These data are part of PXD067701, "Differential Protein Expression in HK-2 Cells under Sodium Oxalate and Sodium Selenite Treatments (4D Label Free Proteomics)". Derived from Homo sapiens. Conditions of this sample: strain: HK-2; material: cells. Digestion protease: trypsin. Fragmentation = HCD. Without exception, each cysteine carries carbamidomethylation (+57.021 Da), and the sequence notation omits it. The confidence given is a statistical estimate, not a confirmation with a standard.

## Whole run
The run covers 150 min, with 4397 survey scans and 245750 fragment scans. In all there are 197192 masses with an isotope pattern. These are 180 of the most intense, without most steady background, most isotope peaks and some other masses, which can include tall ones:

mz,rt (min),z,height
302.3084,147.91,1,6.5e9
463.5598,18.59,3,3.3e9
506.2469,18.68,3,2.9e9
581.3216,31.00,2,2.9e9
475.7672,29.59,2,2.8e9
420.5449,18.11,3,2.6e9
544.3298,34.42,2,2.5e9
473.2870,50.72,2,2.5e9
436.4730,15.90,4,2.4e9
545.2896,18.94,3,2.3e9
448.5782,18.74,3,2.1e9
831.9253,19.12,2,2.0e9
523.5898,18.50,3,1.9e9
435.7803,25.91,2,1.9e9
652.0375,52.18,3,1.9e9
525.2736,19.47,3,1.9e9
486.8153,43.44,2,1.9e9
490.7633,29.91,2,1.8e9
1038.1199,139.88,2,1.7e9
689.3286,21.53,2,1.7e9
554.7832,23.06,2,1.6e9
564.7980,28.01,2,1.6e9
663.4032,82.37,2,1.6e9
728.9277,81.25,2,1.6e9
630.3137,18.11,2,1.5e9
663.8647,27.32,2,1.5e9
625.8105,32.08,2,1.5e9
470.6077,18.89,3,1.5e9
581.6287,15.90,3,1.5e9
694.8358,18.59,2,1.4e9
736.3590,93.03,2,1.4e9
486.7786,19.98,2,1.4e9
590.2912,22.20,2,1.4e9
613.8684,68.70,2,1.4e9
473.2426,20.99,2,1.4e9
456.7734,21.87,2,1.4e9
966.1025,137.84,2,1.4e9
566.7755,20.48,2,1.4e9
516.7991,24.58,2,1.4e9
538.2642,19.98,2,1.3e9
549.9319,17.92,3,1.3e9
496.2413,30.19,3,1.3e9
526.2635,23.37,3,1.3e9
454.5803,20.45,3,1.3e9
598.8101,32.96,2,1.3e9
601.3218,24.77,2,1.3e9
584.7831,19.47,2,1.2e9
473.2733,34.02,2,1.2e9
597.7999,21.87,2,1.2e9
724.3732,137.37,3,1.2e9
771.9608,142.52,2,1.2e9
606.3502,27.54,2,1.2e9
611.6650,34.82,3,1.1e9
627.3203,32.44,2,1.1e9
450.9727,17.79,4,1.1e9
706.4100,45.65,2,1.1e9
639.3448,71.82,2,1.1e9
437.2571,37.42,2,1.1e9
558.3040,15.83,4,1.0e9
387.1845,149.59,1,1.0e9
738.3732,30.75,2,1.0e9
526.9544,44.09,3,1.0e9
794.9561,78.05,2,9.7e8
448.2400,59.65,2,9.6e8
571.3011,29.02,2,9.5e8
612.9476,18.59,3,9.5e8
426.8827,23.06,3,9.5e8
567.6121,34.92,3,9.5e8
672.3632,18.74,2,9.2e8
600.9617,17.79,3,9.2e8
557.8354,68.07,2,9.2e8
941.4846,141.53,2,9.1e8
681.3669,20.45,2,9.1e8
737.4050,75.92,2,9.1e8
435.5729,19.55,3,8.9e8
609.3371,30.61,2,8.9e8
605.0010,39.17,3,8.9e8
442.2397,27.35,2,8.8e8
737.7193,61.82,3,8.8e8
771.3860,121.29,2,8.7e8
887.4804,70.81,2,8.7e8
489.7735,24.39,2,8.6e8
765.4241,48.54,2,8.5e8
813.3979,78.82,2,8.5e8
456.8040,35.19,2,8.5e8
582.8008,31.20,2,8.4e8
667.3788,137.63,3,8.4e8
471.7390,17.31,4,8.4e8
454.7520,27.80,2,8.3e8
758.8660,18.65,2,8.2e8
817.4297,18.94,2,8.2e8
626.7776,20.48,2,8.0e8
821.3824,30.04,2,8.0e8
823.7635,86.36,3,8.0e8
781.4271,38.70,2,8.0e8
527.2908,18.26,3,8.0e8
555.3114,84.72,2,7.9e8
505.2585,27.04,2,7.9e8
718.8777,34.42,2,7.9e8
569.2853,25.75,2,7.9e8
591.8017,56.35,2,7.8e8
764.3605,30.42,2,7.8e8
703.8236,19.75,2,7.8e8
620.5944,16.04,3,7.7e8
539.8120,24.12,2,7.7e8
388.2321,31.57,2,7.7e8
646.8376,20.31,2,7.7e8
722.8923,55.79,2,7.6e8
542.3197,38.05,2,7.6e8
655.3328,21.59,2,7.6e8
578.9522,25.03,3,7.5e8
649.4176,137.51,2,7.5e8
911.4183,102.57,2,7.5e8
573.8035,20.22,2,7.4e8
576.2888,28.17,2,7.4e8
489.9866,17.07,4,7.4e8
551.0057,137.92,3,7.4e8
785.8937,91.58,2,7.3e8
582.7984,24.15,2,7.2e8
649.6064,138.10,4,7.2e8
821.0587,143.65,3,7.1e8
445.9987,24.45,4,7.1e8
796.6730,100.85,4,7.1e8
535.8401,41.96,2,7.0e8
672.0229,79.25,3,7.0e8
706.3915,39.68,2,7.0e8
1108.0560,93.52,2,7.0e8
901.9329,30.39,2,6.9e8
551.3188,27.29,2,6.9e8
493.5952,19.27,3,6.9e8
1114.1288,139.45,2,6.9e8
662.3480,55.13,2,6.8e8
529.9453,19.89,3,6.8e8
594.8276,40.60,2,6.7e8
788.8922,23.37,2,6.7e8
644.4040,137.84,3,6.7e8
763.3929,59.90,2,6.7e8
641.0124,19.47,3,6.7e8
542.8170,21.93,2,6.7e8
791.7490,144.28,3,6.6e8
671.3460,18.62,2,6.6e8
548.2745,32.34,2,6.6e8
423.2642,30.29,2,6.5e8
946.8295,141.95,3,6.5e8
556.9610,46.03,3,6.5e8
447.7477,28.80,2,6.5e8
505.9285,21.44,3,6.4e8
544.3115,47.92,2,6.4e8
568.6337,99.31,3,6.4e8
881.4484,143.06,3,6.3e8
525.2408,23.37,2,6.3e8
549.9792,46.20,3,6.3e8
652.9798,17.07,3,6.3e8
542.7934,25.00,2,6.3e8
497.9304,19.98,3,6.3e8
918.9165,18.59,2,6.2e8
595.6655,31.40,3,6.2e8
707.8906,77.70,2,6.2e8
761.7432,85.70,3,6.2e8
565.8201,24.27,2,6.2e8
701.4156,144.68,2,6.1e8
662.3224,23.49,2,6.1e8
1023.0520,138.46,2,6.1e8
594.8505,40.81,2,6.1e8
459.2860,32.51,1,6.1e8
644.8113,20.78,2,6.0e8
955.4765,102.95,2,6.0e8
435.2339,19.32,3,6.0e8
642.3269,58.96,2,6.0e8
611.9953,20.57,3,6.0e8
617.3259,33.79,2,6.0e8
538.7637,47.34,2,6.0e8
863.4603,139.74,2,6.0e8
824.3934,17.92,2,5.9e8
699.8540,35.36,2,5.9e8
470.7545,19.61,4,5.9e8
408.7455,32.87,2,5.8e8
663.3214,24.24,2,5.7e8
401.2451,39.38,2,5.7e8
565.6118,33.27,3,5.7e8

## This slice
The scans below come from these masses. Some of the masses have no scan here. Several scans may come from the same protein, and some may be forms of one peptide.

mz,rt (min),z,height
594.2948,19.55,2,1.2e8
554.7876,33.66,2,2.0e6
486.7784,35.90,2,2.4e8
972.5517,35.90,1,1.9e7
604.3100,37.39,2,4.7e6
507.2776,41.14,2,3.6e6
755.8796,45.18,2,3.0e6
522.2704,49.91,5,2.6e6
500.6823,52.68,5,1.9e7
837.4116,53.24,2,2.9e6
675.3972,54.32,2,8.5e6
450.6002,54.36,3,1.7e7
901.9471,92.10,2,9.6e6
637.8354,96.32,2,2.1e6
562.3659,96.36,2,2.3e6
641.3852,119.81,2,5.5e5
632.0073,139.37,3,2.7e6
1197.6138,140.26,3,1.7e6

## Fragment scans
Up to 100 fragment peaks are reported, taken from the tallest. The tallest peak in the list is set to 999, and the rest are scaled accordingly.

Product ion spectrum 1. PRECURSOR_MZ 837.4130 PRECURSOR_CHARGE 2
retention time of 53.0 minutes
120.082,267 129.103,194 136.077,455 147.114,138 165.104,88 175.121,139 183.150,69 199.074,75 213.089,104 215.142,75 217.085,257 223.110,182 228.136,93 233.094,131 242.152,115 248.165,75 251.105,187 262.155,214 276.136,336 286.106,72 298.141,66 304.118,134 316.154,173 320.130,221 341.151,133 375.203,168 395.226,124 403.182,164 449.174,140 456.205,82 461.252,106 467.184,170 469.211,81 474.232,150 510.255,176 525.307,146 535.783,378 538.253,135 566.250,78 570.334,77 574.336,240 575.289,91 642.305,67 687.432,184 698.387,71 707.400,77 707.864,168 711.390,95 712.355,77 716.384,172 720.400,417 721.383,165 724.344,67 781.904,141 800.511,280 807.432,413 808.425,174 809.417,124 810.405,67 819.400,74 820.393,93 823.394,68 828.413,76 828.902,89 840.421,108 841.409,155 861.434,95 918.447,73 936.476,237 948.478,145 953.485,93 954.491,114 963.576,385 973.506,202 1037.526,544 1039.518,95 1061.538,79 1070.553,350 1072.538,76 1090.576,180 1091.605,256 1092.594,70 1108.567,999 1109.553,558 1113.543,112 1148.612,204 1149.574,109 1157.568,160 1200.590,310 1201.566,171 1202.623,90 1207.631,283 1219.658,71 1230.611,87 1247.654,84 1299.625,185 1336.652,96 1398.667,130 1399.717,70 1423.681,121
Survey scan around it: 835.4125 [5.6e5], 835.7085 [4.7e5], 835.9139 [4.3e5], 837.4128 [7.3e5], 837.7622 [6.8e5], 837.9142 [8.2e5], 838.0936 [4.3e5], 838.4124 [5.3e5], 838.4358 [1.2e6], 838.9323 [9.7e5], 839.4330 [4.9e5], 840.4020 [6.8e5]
Peptide call: YSSEVATESPLDFTK (firm, 99%)
Interpreted peaks: 120.08 [imm(F)]; 129.10 [y1-H2O]; 136.08 [imm(Y)]; 147.11 [y1]; 223.11 [a2]; 233.09 [b2-H2O]; 248.17 [y2]; 251.11 [b2]; 286.11 [int SSE-H2O]; 298.14 [int SEV-H2O]; 304.12 [int SSE]; 316.15 [int SEV]; 320.13 [b3-H2O]; 395.23 [y3]; 449.17 [b4-H2O]; 467.18 [b4]; 510.26 [y4]; 538.25 [a5]; 566.25 [b5]; 712.36 [y13++]; 720.40 [y6]; 807.43 [y7]; 828.41 [precursor-H2O++]; 828.90 [precursor-NH3++]; 918.45 [y8-H2O]; 936.48 [y8]; 1037.53 [y9]; 1108.57 [y10]; 1207.63 [y11]; 1336.65 [y12]; 1423.68 [y13]

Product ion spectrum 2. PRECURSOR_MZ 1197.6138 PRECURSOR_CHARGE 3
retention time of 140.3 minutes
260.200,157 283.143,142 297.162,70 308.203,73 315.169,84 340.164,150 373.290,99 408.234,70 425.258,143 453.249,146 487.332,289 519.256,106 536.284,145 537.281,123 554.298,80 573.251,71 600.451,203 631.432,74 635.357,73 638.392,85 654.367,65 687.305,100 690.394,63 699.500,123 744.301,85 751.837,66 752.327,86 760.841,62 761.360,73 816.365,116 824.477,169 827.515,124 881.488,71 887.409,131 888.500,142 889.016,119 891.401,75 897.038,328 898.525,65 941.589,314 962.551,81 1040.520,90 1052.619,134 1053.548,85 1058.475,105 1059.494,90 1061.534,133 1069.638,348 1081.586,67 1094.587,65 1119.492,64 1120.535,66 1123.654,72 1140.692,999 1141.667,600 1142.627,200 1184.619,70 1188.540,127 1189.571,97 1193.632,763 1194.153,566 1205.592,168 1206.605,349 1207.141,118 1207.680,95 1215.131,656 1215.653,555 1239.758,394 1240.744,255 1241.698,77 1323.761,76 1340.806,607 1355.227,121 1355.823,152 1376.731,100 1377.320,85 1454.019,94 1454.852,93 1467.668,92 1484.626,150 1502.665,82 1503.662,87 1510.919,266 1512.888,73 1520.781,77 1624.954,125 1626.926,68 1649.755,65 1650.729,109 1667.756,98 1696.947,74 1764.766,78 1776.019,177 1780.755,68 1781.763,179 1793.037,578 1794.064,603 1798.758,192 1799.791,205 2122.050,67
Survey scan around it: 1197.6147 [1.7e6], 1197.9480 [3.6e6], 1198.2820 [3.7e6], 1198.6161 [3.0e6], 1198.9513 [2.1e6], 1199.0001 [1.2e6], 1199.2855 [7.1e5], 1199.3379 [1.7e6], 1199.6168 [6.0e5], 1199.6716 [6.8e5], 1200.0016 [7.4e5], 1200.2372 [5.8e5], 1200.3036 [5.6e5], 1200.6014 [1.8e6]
Peptide call: ISNPGMSEAGNFGGNSFMPANGLTVAQNQVLNLIK (firm, 99%)
Interpreted peaks: 260.20 [y2]; 283.14 [int PAN]; 297.16 [b3-H2O]; 315.17 [b3]; 340.16 [int PANG]; 373.29 [y3]; 453.25 [int PANGL]; 487.33 [y4]; 554.30 [int PANGLT]; 687.31 [b7]; 816.37 [b8]; 887.41 [b9]; 888.50 [y17-NH3++]; 897.04 [y17++]; 941.59 [y8]; 962.55 [y18++]; 1052.62 [y9-NH3]; 1058.48 [b11]; 1069.64 [y9]; 1123.65 [y10-NH3]; 1140.69 [y10]; 1184.62 [y23-H2O++]; 1193.63 [y23++]; 1239.76 [y11]; 1323.76 [y12-NH3]; 1340.81 [y12]; 1502.67 [b16-H2O]; 1503.66 [b16-NH3]; 1510.92 [y14]; 1624.95 [y15]; 1650.73 [b17-NH3]; 1667.76 [b17]; 1776.02 [y17-NH3]; 1780.76 [b18-H2O]; 1781.76 [b18-NH3]; 1793.04 [y17]; 1798.76 [b18]

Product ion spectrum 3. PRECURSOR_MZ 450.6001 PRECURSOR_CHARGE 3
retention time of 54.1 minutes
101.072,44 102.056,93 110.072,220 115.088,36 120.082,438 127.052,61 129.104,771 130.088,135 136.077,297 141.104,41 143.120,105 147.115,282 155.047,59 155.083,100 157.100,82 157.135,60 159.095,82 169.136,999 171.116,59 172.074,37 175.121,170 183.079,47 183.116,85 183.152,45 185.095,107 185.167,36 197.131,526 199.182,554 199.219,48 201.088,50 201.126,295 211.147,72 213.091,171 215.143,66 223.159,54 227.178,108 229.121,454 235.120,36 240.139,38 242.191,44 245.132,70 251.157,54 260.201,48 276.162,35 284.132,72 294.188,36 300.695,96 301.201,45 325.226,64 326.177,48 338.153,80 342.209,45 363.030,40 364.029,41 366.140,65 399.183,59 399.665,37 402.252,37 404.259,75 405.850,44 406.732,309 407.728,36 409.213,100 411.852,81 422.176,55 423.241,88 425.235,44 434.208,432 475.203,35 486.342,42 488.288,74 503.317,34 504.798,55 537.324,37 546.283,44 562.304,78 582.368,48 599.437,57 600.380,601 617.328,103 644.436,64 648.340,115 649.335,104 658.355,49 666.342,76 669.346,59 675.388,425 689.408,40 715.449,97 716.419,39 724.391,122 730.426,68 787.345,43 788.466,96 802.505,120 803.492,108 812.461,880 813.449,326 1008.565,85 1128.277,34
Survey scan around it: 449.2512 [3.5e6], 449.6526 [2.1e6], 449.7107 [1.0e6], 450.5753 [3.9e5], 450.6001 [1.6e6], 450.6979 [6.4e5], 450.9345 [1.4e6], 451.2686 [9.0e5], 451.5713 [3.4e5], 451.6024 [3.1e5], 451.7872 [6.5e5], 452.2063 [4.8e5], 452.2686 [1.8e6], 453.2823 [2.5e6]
Peptide call: LDIPVPDPVKEK (firm, 99%)
Interpreted peaks: 102.06 [imm(E)]; 129.10 [y1-H2O]; 130.09 [y1-NH3]; 147.12 [y1]; 201.13 [a2]; 229.12 [b2]; 276.16 [y2]; 300.70 [y5++]; 325.23 [int PVK]; 326.18 [int DIP]; 342.21 [b3]; 404.26 [y3]; 406.73 [y7++]; 409.21 [int PVPD]; 503.32 [y4]; 504.80 [y9++]; 582.37 [y5-H2O]; 600.38 [y5]; 812.46 [y7]; 1008.57 [y9]

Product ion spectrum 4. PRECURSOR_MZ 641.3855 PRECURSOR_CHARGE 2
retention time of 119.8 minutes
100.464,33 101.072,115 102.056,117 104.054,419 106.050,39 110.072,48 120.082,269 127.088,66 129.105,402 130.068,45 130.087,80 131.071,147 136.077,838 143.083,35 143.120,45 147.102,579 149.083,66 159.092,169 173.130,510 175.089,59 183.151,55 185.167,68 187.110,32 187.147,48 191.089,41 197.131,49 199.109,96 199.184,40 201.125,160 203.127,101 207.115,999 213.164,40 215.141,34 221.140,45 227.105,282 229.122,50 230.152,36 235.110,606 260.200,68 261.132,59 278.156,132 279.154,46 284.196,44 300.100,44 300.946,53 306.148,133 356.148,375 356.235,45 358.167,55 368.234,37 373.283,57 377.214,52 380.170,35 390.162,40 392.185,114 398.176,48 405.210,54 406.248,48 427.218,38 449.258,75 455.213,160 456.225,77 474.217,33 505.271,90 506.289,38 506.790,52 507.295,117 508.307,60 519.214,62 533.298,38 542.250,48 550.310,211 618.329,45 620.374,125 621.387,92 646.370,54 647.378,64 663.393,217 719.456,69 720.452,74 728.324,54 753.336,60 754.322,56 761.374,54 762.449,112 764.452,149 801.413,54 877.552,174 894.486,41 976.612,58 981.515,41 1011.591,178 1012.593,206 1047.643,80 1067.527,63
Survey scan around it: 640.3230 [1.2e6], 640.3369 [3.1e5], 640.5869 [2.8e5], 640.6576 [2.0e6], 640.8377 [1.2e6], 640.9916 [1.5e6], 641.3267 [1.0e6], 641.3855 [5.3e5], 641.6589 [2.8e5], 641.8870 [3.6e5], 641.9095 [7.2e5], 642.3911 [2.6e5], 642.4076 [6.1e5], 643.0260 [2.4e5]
Peptide call: AYAVLYDIILK (firm, 99%)
Interpreted peaks: 129.11 [y1-H2O]; 130.09 [y1-NH3]; 136.08 [imm(Y)]; 207.12 [a2]; 235.11 [b2]; 260.20 [y2]; 278.16 [a3]; 306.15 [b3]; 373.28 [y3]; 392.19 [int LYD]; 405.21 [b4]; 505.27 [int LYDI]; 764.45 [y6]; 877.55 [y7]; 976.61 [y8]; 1047.64 [y9]

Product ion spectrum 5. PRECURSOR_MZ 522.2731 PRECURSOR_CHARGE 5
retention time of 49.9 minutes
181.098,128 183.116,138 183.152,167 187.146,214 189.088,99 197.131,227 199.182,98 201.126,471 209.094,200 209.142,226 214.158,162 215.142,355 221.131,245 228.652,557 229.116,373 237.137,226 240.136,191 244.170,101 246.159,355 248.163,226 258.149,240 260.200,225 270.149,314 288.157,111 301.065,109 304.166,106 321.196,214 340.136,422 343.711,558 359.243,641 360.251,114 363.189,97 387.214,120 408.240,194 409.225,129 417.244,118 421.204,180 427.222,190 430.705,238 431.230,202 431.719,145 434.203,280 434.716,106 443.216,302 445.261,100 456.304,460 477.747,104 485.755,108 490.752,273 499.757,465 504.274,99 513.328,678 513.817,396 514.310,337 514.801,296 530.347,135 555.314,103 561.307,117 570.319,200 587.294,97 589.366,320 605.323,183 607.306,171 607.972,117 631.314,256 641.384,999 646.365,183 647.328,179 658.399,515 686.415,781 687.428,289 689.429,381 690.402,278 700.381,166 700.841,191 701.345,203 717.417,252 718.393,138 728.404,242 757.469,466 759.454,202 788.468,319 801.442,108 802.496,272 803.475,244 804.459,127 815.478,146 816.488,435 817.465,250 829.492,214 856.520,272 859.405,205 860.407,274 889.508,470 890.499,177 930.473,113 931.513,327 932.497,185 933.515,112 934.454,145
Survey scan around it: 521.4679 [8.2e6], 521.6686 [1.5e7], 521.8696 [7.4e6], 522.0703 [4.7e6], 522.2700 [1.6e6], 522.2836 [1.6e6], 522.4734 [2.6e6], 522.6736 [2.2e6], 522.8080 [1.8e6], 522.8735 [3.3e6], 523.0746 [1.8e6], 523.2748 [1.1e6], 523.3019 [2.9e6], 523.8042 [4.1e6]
Peptide call: none found

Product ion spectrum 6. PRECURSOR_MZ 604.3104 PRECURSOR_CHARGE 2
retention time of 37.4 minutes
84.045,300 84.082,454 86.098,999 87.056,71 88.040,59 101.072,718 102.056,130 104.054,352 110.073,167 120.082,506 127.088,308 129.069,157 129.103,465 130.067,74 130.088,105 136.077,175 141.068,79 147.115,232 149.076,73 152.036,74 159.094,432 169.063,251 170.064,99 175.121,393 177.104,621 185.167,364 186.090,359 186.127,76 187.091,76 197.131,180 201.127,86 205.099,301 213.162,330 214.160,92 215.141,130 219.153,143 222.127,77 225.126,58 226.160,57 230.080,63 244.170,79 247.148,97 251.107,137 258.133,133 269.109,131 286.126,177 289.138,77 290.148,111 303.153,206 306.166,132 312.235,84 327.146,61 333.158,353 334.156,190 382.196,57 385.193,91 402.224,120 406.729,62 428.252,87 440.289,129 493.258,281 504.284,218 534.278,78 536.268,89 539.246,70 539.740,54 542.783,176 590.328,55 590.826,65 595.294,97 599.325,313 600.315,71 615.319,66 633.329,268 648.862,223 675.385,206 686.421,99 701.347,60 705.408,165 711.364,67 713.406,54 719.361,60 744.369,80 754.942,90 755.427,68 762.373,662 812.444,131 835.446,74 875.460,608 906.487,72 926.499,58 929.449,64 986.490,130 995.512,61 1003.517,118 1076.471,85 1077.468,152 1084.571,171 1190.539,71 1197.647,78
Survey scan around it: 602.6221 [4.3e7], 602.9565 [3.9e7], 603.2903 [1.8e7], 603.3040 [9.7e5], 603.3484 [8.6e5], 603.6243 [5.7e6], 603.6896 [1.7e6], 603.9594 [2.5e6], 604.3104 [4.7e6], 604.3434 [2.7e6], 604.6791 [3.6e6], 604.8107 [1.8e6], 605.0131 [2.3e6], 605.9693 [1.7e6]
Peptide call: GFQIEETIDR (firm, 99%)
Interpreted peaks: 84.05 [imm(E-H2O)]; 86.10 [imm(L/I)]; 88.04 [imm(D)]; 101.07 [imm(Q)]; 102.06 [imm(E)]; 120.08 [imm(F)]; 175.12 [y1]; 177.10 [a2]; 187.09 [b2-H2O]; 205.10 [b2]; 290.15 [y2]; 333.16 [b3]; 493.26 [y8-H2O++]; 504.28 [y4]; 615.32 [y5-H2O]; 633.33 [y5]; 744.37 [y6-H2O]; 762.37 [y6]; 875.46 [y7]; 986.49 [y8-NH3]; 1003.52 [y8]

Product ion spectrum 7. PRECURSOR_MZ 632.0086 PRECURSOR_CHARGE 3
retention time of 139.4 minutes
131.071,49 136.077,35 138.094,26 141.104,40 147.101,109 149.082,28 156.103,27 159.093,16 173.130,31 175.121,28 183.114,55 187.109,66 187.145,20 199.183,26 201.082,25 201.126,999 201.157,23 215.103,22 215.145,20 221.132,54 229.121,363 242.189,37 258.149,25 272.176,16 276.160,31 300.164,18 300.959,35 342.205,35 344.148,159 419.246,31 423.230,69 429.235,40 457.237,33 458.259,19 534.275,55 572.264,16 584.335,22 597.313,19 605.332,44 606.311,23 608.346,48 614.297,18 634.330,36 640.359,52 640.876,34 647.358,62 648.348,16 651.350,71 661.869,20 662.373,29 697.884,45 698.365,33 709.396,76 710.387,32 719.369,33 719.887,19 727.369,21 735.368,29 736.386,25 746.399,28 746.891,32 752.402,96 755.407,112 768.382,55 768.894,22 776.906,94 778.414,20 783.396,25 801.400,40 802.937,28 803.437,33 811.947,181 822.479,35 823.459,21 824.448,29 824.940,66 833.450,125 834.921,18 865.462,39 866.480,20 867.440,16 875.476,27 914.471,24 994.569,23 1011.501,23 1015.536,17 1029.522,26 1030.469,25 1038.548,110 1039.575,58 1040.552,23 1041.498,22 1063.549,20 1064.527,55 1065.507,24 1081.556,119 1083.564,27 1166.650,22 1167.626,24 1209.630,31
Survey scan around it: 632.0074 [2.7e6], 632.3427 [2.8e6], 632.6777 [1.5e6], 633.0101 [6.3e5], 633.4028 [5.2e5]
Peptide call: DLLDDLKSELTGK[Carbamyl]FEK (good, 85%)
Interpreted peaks: 201.13 [a2]; 229.12 [b2]; 242.19 [int LK]; 258.15 [y2-H2O]; 276.16 [y2]; 342.21 [b3]; 344.15 [int LDD]; 423.23 [y3]; 457.24 [b4]; 572.26 [b5]; 605.33 [y10++]; 634.33 [y5-NH3]; 651.35 [y5]; 661.87 [y11++]; 662.37 [y11++ iso1]; 710.39 [y12-H2O++]; 719.37 [y12++]; 727.37 [b13-H2O++]; 735.37 [y6-NH3]; 736.39 [b13++]; 752.40 [y6]; 768.38 [y13-NH3++]; 776.91 [y13++]; 801.40 [b14-NH3++]; 824.45 [y14-H2O++]; 824.94 [y14-NH3++]; 833.45 [y14++]; 865.46 [y7]; 1011.50 [b9-H2O]; 1029.52 [b9]; 1063.55 [y9-H2O]; 1064.53 [y9-NH3]; 1081.56 [y9]; 1209.63 [y10]

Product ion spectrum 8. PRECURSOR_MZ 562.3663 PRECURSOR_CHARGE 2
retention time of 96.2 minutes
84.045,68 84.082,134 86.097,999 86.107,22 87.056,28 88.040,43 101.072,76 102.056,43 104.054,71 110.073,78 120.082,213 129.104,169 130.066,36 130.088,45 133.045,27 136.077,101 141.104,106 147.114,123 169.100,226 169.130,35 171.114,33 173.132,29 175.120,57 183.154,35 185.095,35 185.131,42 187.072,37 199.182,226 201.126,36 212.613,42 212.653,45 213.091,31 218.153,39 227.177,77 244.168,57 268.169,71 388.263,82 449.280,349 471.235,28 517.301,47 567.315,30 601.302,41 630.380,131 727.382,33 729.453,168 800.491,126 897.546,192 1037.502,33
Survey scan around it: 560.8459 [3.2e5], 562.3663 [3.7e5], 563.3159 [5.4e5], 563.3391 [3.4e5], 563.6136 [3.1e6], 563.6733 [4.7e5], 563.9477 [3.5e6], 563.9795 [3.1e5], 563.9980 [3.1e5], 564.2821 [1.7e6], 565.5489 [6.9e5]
Peptide call: LLPAVLEGLAK (firm, 99%)
Interpreted peaks: 84.05 [imm(E-H2O)]; 84.08 [imm(K-NH3)]; 86.10 [imm(L/I)]; 102.06 [imm(E)]; 129.10 [y1-H2O]; 130.09 [y1-NH3]; 141.10 [int PA-CO]; 147.11 [y1]; 169.10 [int PA]; 171.11 [int AV]; 185.13 [int LA]; 187.07 [int EG]; 199.18 [a2]; 201.13 [y2-NH3]; 218.15 [y2]; 227.18 [b2]; 268.17 [int PAV]; 388.26 [y4]; 449.28 [y9++]; 517.30 [y5]; 567.32 [int PAVLEG]; 630.38 [y6]; 729.45 [y7]; 800.49 [y8]; 897.55 [y9]

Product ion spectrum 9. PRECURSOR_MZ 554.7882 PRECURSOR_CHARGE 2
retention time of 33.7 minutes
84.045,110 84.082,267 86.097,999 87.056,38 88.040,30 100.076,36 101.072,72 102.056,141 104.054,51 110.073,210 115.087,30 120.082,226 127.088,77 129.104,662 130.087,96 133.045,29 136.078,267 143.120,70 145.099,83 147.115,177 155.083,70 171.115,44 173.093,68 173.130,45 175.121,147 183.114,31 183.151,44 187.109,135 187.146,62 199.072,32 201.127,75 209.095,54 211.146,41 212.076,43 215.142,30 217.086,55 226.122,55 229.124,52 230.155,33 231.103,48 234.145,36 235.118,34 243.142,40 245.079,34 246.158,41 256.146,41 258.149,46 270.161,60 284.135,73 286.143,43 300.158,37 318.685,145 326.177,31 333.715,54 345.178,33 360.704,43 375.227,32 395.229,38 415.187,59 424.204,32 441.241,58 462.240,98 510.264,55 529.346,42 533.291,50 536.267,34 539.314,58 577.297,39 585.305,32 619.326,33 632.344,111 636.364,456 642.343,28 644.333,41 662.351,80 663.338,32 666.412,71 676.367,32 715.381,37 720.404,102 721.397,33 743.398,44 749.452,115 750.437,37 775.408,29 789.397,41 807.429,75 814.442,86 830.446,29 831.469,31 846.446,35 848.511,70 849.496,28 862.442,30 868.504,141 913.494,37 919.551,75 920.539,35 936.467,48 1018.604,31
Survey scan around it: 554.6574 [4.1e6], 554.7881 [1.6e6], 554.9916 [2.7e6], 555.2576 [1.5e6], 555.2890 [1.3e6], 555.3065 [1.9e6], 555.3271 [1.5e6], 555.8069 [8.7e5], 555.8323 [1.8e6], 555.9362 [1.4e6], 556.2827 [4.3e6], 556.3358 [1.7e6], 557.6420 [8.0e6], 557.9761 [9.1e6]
Compared with scan 1, this peptide measures about 565.25 Da lighter. Recurring here: scan 1's y1, y3, y4, y6, y7 and y8.
Peptide call: ATESPLDFTK (fair, 80%)
Interpreted peaks: 84.05 [imm(E-H2O)]; 84.08 [imm(K-NH3)]; 86.10 [imm(L/I)]; 88.04 [imm(D)]; 102.06 [imm(E)]; 120.08 [imm(F)]; 129.10 [y1-H2O]; 130.09 [y1-NH3]; 145.10 [a2]; 147.12 [y1]; 155.08 [b2-H2O]; 173.09 [b2]; 230.16 [y2-H2O]; 360.70 [y6++]; 395.23 [y3]; 415.19 [int TESP]; 510.26 [y4]; 720.40 [y6]; 807.43 [y7]; 936.47 [y8]

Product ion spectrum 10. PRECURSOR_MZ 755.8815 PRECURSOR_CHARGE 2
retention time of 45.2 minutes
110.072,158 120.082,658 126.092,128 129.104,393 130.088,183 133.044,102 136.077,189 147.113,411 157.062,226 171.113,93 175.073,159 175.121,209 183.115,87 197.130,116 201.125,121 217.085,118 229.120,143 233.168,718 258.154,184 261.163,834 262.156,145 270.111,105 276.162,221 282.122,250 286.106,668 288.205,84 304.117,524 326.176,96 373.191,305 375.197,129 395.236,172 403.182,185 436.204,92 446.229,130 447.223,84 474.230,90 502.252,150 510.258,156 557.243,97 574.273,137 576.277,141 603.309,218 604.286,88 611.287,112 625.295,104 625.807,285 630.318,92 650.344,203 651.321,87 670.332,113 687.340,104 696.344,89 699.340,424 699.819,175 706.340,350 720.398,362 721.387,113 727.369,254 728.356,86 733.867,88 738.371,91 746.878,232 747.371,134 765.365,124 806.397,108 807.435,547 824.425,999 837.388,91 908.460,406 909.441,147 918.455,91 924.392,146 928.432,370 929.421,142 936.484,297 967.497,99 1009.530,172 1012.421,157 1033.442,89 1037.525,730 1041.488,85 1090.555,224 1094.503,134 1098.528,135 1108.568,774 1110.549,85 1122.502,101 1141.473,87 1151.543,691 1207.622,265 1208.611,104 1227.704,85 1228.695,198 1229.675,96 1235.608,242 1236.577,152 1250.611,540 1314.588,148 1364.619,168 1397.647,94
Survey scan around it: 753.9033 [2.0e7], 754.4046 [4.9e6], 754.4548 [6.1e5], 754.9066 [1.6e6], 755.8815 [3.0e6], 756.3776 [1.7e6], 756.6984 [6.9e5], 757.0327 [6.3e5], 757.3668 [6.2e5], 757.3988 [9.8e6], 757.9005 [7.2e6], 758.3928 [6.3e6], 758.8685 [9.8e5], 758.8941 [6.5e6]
Compared with scan 1, the neutral mass is about 163.06 Da lighter. Shared peaks include that scan's y3, y4, y6, y7, y8, y9, y10 and y11. Moved by the same mass: that scan's b4 to 304.12 (b3 here), b5 to 403.18 (b4 here).
Peptide call: SSEVATESPLDFTK (firm, 99%)
Interpreted peaks: 120.08 [imm(F)]; 129.10 [y1-H2O]; 130.09 [y1-NH3]; 147.11 [y1]; 157.06 [b2-H2O]; 175.07 [b2]; 286.11 [b3-H2O]; 304.12 [b3]; 326.18 [int PLD]; 395.24 [y3]; 403.18 [b4]; 446.23 [a5]; 474.23 [b5]; 510.26 [y4]; 720.40 [y6]; 746.88 [precursor-H2O++]; 747.37 [precursor-NH3++]; 807.44 [y7]; 918.46 [y8-H2O]; 936.48 [y8]; 1037.53 [y9]; 1090.56 [y10-H2O]; 1108.57 [y10]; 1207.62 [y11]; 1364.62 [b13]

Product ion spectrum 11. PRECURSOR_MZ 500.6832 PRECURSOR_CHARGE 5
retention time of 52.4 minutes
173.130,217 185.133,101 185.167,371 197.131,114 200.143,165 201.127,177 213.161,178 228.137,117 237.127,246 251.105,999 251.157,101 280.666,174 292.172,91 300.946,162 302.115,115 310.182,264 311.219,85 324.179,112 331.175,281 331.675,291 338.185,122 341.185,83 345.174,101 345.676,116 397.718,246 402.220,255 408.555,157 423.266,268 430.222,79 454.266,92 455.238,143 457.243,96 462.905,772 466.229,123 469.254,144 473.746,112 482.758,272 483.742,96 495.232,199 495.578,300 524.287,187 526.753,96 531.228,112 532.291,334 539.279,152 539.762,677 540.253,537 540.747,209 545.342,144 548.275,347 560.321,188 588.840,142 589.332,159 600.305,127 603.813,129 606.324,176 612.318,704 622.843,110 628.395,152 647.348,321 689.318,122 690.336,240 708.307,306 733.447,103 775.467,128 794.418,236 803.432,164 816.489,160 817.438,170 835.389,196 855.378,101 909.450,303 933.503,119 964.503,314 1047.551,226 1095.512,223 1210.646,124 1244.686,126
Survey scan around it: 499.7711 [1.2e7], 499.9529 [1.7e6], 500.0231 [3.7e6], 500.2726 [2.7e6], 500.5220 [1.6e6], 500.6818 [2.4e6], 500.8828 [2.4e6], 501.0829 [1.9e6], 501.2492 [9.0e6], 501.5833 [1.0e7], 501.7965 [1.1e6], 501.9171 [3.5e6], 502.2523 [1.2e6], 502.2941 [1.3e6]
Peptide call: not identified

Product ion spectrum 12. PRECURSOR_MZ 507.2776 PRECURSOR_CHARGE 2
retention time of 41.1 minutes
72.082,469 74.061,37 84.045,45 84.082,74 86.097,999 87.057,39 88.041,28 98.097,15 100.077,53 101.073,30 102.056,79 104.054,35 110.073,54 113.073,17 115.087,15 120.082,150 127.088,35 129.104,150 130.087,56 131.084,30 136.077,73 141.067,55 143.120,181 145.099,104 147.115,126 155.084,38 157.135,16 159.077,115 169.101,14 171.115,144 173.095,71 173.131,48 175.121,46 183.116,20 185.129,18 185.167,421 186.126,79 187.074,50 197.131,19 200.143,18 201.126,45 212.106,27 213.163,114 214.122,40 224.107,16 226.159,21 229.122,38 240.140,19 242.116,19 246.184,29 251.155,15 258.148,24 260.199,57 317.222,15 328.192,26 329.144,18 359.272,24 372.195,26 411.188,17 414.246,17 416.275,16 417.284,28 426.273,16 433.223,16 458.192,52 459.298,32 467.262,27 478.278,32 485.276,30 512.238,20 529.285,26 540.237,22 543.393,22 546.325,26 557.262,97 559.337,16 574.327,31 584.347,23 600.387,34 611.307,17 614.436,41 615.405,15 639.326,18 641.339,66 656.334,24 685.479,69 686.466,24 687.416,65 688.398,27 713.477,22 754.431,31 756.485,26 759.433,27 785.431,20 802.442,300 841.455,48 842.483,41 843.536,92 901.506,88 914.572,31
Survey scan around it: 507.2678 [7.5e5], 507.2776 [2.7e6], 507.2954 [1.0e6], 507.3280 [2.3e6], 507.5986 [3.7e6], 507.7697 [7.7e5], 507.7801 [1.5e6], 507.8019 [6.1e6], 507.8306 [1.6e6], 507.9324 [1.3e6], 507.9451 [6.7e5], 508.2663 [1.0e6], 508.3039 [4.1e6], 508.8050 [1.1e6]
Peptide call: ATSLYSMIK (good, 90%)
Interpreted peaks: 74.06 [imm(T)]; 84.08 [imm(K-NH3)]; 86.10 [imm(L/I)]; 104.05 [imm(M)]; 129.10 [y1-H2O]; 130.09 [y1-NH3]; 136.08 [imm(Y)]; 145.10 [a2]; 147.12 [y1]; 155.08 [b2-H2O]; 173.10 [b2]; 242.12 [b3-H2O]; 260.20 [y2]; 478.28 [y4]; 641.34 [y5]; 754.43 [y6]; 841.46 [y7]

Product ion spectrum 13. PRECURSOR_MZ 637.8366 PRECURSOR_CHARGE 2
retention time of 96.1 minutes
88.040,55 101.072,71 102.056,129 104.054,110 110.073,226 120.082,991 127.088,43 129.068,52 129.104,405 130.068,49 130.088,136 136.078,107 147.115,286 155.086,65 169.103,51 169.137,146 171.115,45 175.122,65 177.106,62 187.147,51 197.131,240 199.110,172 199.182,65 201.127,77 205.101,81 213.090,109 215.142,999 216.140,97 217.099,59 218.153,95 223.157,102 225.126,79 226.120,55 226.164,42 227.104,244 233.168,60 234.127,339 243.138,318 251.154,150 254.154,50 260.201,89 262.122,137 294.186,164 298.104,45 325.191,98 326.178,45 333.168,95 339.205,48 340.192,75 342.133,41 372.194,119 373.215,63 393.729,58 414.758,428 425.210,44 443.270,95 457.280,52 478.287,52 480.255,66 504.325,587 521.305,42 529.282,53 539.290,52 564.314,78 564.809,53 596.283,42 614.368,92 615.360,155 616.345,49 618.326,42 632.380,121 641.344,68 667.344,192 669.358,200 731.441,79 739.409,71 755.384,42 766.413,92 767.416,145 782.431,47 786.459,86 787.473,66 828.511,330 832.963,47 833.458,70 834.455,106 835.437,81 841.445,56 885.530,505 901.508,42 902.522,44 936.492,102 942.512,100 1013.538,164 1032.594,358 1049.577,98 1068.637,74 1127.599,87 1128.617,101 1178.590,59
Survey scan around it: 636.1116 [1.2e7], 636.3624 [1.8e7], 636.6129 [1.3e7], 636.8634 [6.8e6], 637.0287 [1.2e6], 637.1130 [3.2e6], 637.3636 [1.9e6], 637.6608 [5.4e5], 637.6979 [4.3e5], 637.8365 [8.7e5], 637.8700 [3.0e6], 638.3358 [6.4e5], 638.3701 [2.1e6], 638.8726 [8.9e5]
Against scan 12, the neutral mass is about 261.12 Da heavier. The peaks in common include scan 12's y1, y2, y5 and y7.
Peptide call: NFATSLYSMIK (firm, 99%)
Interpreted peaks: 104.05 [imm(M)]; 120.08 [imm(F)]; 129.10 [y1-H2O]; 130.09 [y1-NH3]; 136.08 [imm(Y)]; 147.12 [y1]; 234.13 [a2]; 260.20 [y2]; 262.12 [b2]; 641.34 [y5]; 841.45 [y7]; 942.51 [y8]; 1013.54 [y9]

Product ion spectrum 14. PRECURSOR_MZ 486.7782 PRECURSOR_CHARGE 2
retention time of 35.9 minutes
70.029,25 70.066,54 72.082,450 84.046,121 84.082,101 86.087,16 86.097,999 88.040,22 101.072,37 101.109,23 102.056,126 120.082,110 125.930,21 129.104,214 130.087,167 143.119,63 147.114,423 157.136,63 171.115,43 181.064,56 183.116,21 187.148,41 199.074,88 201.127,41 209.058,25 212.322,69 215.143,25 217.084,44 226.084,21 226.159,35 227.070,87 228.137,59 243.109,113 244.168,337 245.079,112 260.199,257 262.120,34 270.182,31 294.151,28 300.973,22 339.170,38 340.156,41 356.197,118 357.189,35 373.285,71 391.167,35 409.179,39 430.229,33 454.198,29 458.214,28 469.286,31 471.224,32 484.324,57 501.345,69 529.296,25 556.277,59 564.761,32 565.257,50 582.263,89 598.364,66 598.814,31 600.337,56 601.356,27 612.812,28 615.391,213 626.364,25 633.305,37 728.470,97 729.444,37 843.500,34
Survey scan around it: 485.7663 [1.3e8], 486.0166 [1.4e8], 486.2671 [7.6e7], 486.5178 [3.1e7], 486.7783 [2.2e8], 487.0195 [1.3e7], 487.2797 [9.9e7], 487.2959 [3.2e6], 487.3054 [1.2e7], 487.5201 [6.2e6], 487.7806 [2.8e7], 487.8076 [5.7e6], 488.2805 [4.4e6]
Peptide call: EDLNQLIK (firm, 99%)
Interpreted peaks: 84.05 [imm(E-H2O)]; 84.08 [imm(K-NH3)]; 86.10 [imm(L/I)]; 88.04 [imm(D)]; 101.07 [imm(Q)]; 101.11 [imm(K)]; 102.06 [a1]; 129.10 [y1-H2O]; 130.09 [y1-NH3]; 147.11 [y1]; 217.08 [a2]; 227.07 [b2-H2O]; 228.14 [int LN]; 243.11 [int NQ]; 245.08 [b2]; 260.20 [y2]; 340.16 [b3-H2O]; 356.20 [int LNQ]; 373.29 [y3]; 454.20 [b4-H2O]; 469.29 [int LNQL]; 471.22 [int DLNQ]; 501.35 [y4]; 582.26 [b5-H2O]; 598.36 [y5-NH3]; 615.39 [y5]; 728.47 [y6]; 843.50 [y7]

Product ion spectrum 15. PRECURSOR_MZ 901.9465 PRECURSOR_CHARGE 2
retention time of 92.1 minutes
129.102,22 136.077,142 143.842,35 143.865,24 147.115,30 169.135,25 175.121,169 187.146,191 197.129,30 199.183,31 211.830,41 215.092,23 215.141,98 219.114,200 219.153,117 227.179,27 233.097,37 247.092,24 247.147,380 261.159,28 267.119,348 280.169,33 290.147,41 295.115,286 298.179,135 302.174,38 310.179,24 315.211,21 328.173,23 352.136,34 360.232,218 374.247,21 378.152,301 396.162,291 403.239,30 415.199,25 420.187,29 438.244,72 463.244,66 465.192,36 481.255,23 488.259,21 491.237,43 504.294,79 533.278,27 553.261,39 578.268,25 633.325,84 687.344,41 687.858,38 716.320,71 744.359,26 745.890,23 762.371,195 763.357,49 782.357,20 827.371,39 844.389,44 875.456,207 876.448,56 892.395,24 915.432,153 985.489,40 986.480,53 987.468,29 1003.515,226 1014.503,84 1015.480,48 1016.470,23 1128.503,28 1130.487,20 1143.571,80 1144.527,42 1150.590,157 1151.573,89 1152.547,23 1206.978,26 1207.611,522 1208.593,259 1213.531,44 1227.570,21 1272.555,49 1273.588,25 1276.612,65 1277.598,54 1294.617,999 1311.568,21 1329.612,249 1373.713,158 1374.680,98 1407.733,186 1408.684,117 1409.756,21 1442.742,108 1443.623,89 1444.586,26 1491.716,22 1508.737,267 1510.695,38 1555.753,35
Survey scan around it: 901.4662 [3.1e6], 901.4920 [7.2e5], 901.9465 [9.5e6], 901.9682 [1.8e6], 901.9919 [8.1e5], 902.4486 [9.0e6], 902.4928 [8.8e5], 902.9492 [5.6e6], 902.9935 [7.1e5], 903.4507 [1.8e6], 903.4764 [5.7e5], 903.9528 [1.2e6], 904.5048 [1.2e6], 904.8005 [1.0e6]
Relative to scan 6, the neutral mass is about 595.27 Da heavier. The peaks in common include scan 6's y1, y2, y5, y6, y7 and y8.
Peptide call: YMTISGFQIEETIDR (firm, 99%)
Interpreted peaks: 136.08 [imm(Y)]; 175.12 [y1]; 187.15 [int TI-CO]; 197.13 [int TI-H2O]; 215.14 [int TI]; 233.10 [int MT]; 267.12 [a2]; 290.15 [y2]; 295.12 [b2]; 302.17 [int TIS]; 378.15 [b3-H2O]; 396.16 [b3]; 403.24 [y3]; 491.24 [b4-H2O]; 578.27 [b5-H2O]; 633.33 [y5]; 744.36 [y6-H2O]; 745.89 [y13-H2O++]; 762.37 [y6]; 782.36 [b7-H2O]; 875.46 [y7]; 985.49 [y8-H2O]; 986.48 [y8-NH3]; 1003.52 [y8]; 1150.59 [y9]; 1152.55 [b10-H2O]; 1207.61 [y10]; 1276.61 [y11-H2O]; 1277.60 [y11-NH3]; 1407.73 [y12]

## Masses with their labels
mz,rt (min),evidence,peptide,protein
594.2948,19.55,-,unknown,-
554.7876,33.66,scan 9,ATESPLDFTK (uncertain),"NOC3L, if the peptide is right"
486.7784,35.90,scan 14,EDLNQLIK,NOC3L
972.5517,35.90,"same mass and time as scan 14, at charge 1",EDLNQLIK,NOC3L
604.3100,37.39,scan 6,GFQIEETIDR,ANXA5
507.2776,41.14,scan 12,ATSLYSMIK,ANXA5
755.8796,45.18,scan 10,SSEVATESPLDFTK,NOC3L
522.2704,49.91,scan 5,unknown,-
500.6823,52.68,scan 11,unknown,-
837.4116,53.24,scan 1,YSSEVATESPLDFTK,NOC3L
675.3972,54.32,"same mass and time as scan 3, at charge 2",LDIPVPDPVKEK,PSME1
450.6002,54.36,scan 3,LDIPVPDPVKEK,PSME1
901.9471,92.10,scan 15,YMTISGFQIEETIDR,ANXA5
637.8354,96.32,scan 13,NFATSLYSMIK,ANXA5
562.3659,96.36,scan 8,LLPAVLEGLAK,NOC3L
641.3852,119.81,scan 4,AYAVLYDIILK,PSME1
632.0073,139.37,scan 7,DLLDDLKSELTGK[Carbamyl]FEK,ANXA5
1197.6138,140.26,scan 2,ISNPGMSEAGNFGGNSFMPANGLTVAQNQVLNLIK,RPA2

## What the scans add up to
- Scans 1, 8, 10 and 14: 4 peptides of Nucleolar complex protein 3 homolog (NOC3L, Q8WTT2). These scans cover residues 514-524, 770-777 and 779-793 of its 800 residues. Scan 9 may belong here too.
- Scans 3 and 4: 2 peptides of Proteasome activator complex subunit 1 (PSME1, Q06323). These scans cover residues 61-72 and 222-232 of its 249 residues.
- Scans 6, 7, 12, 13 and 15: 5 peptides of Annexin A5 (ANXA5, P08758). These scans cover residues 64-79, 213-227 and 291-301 of its 320 residues.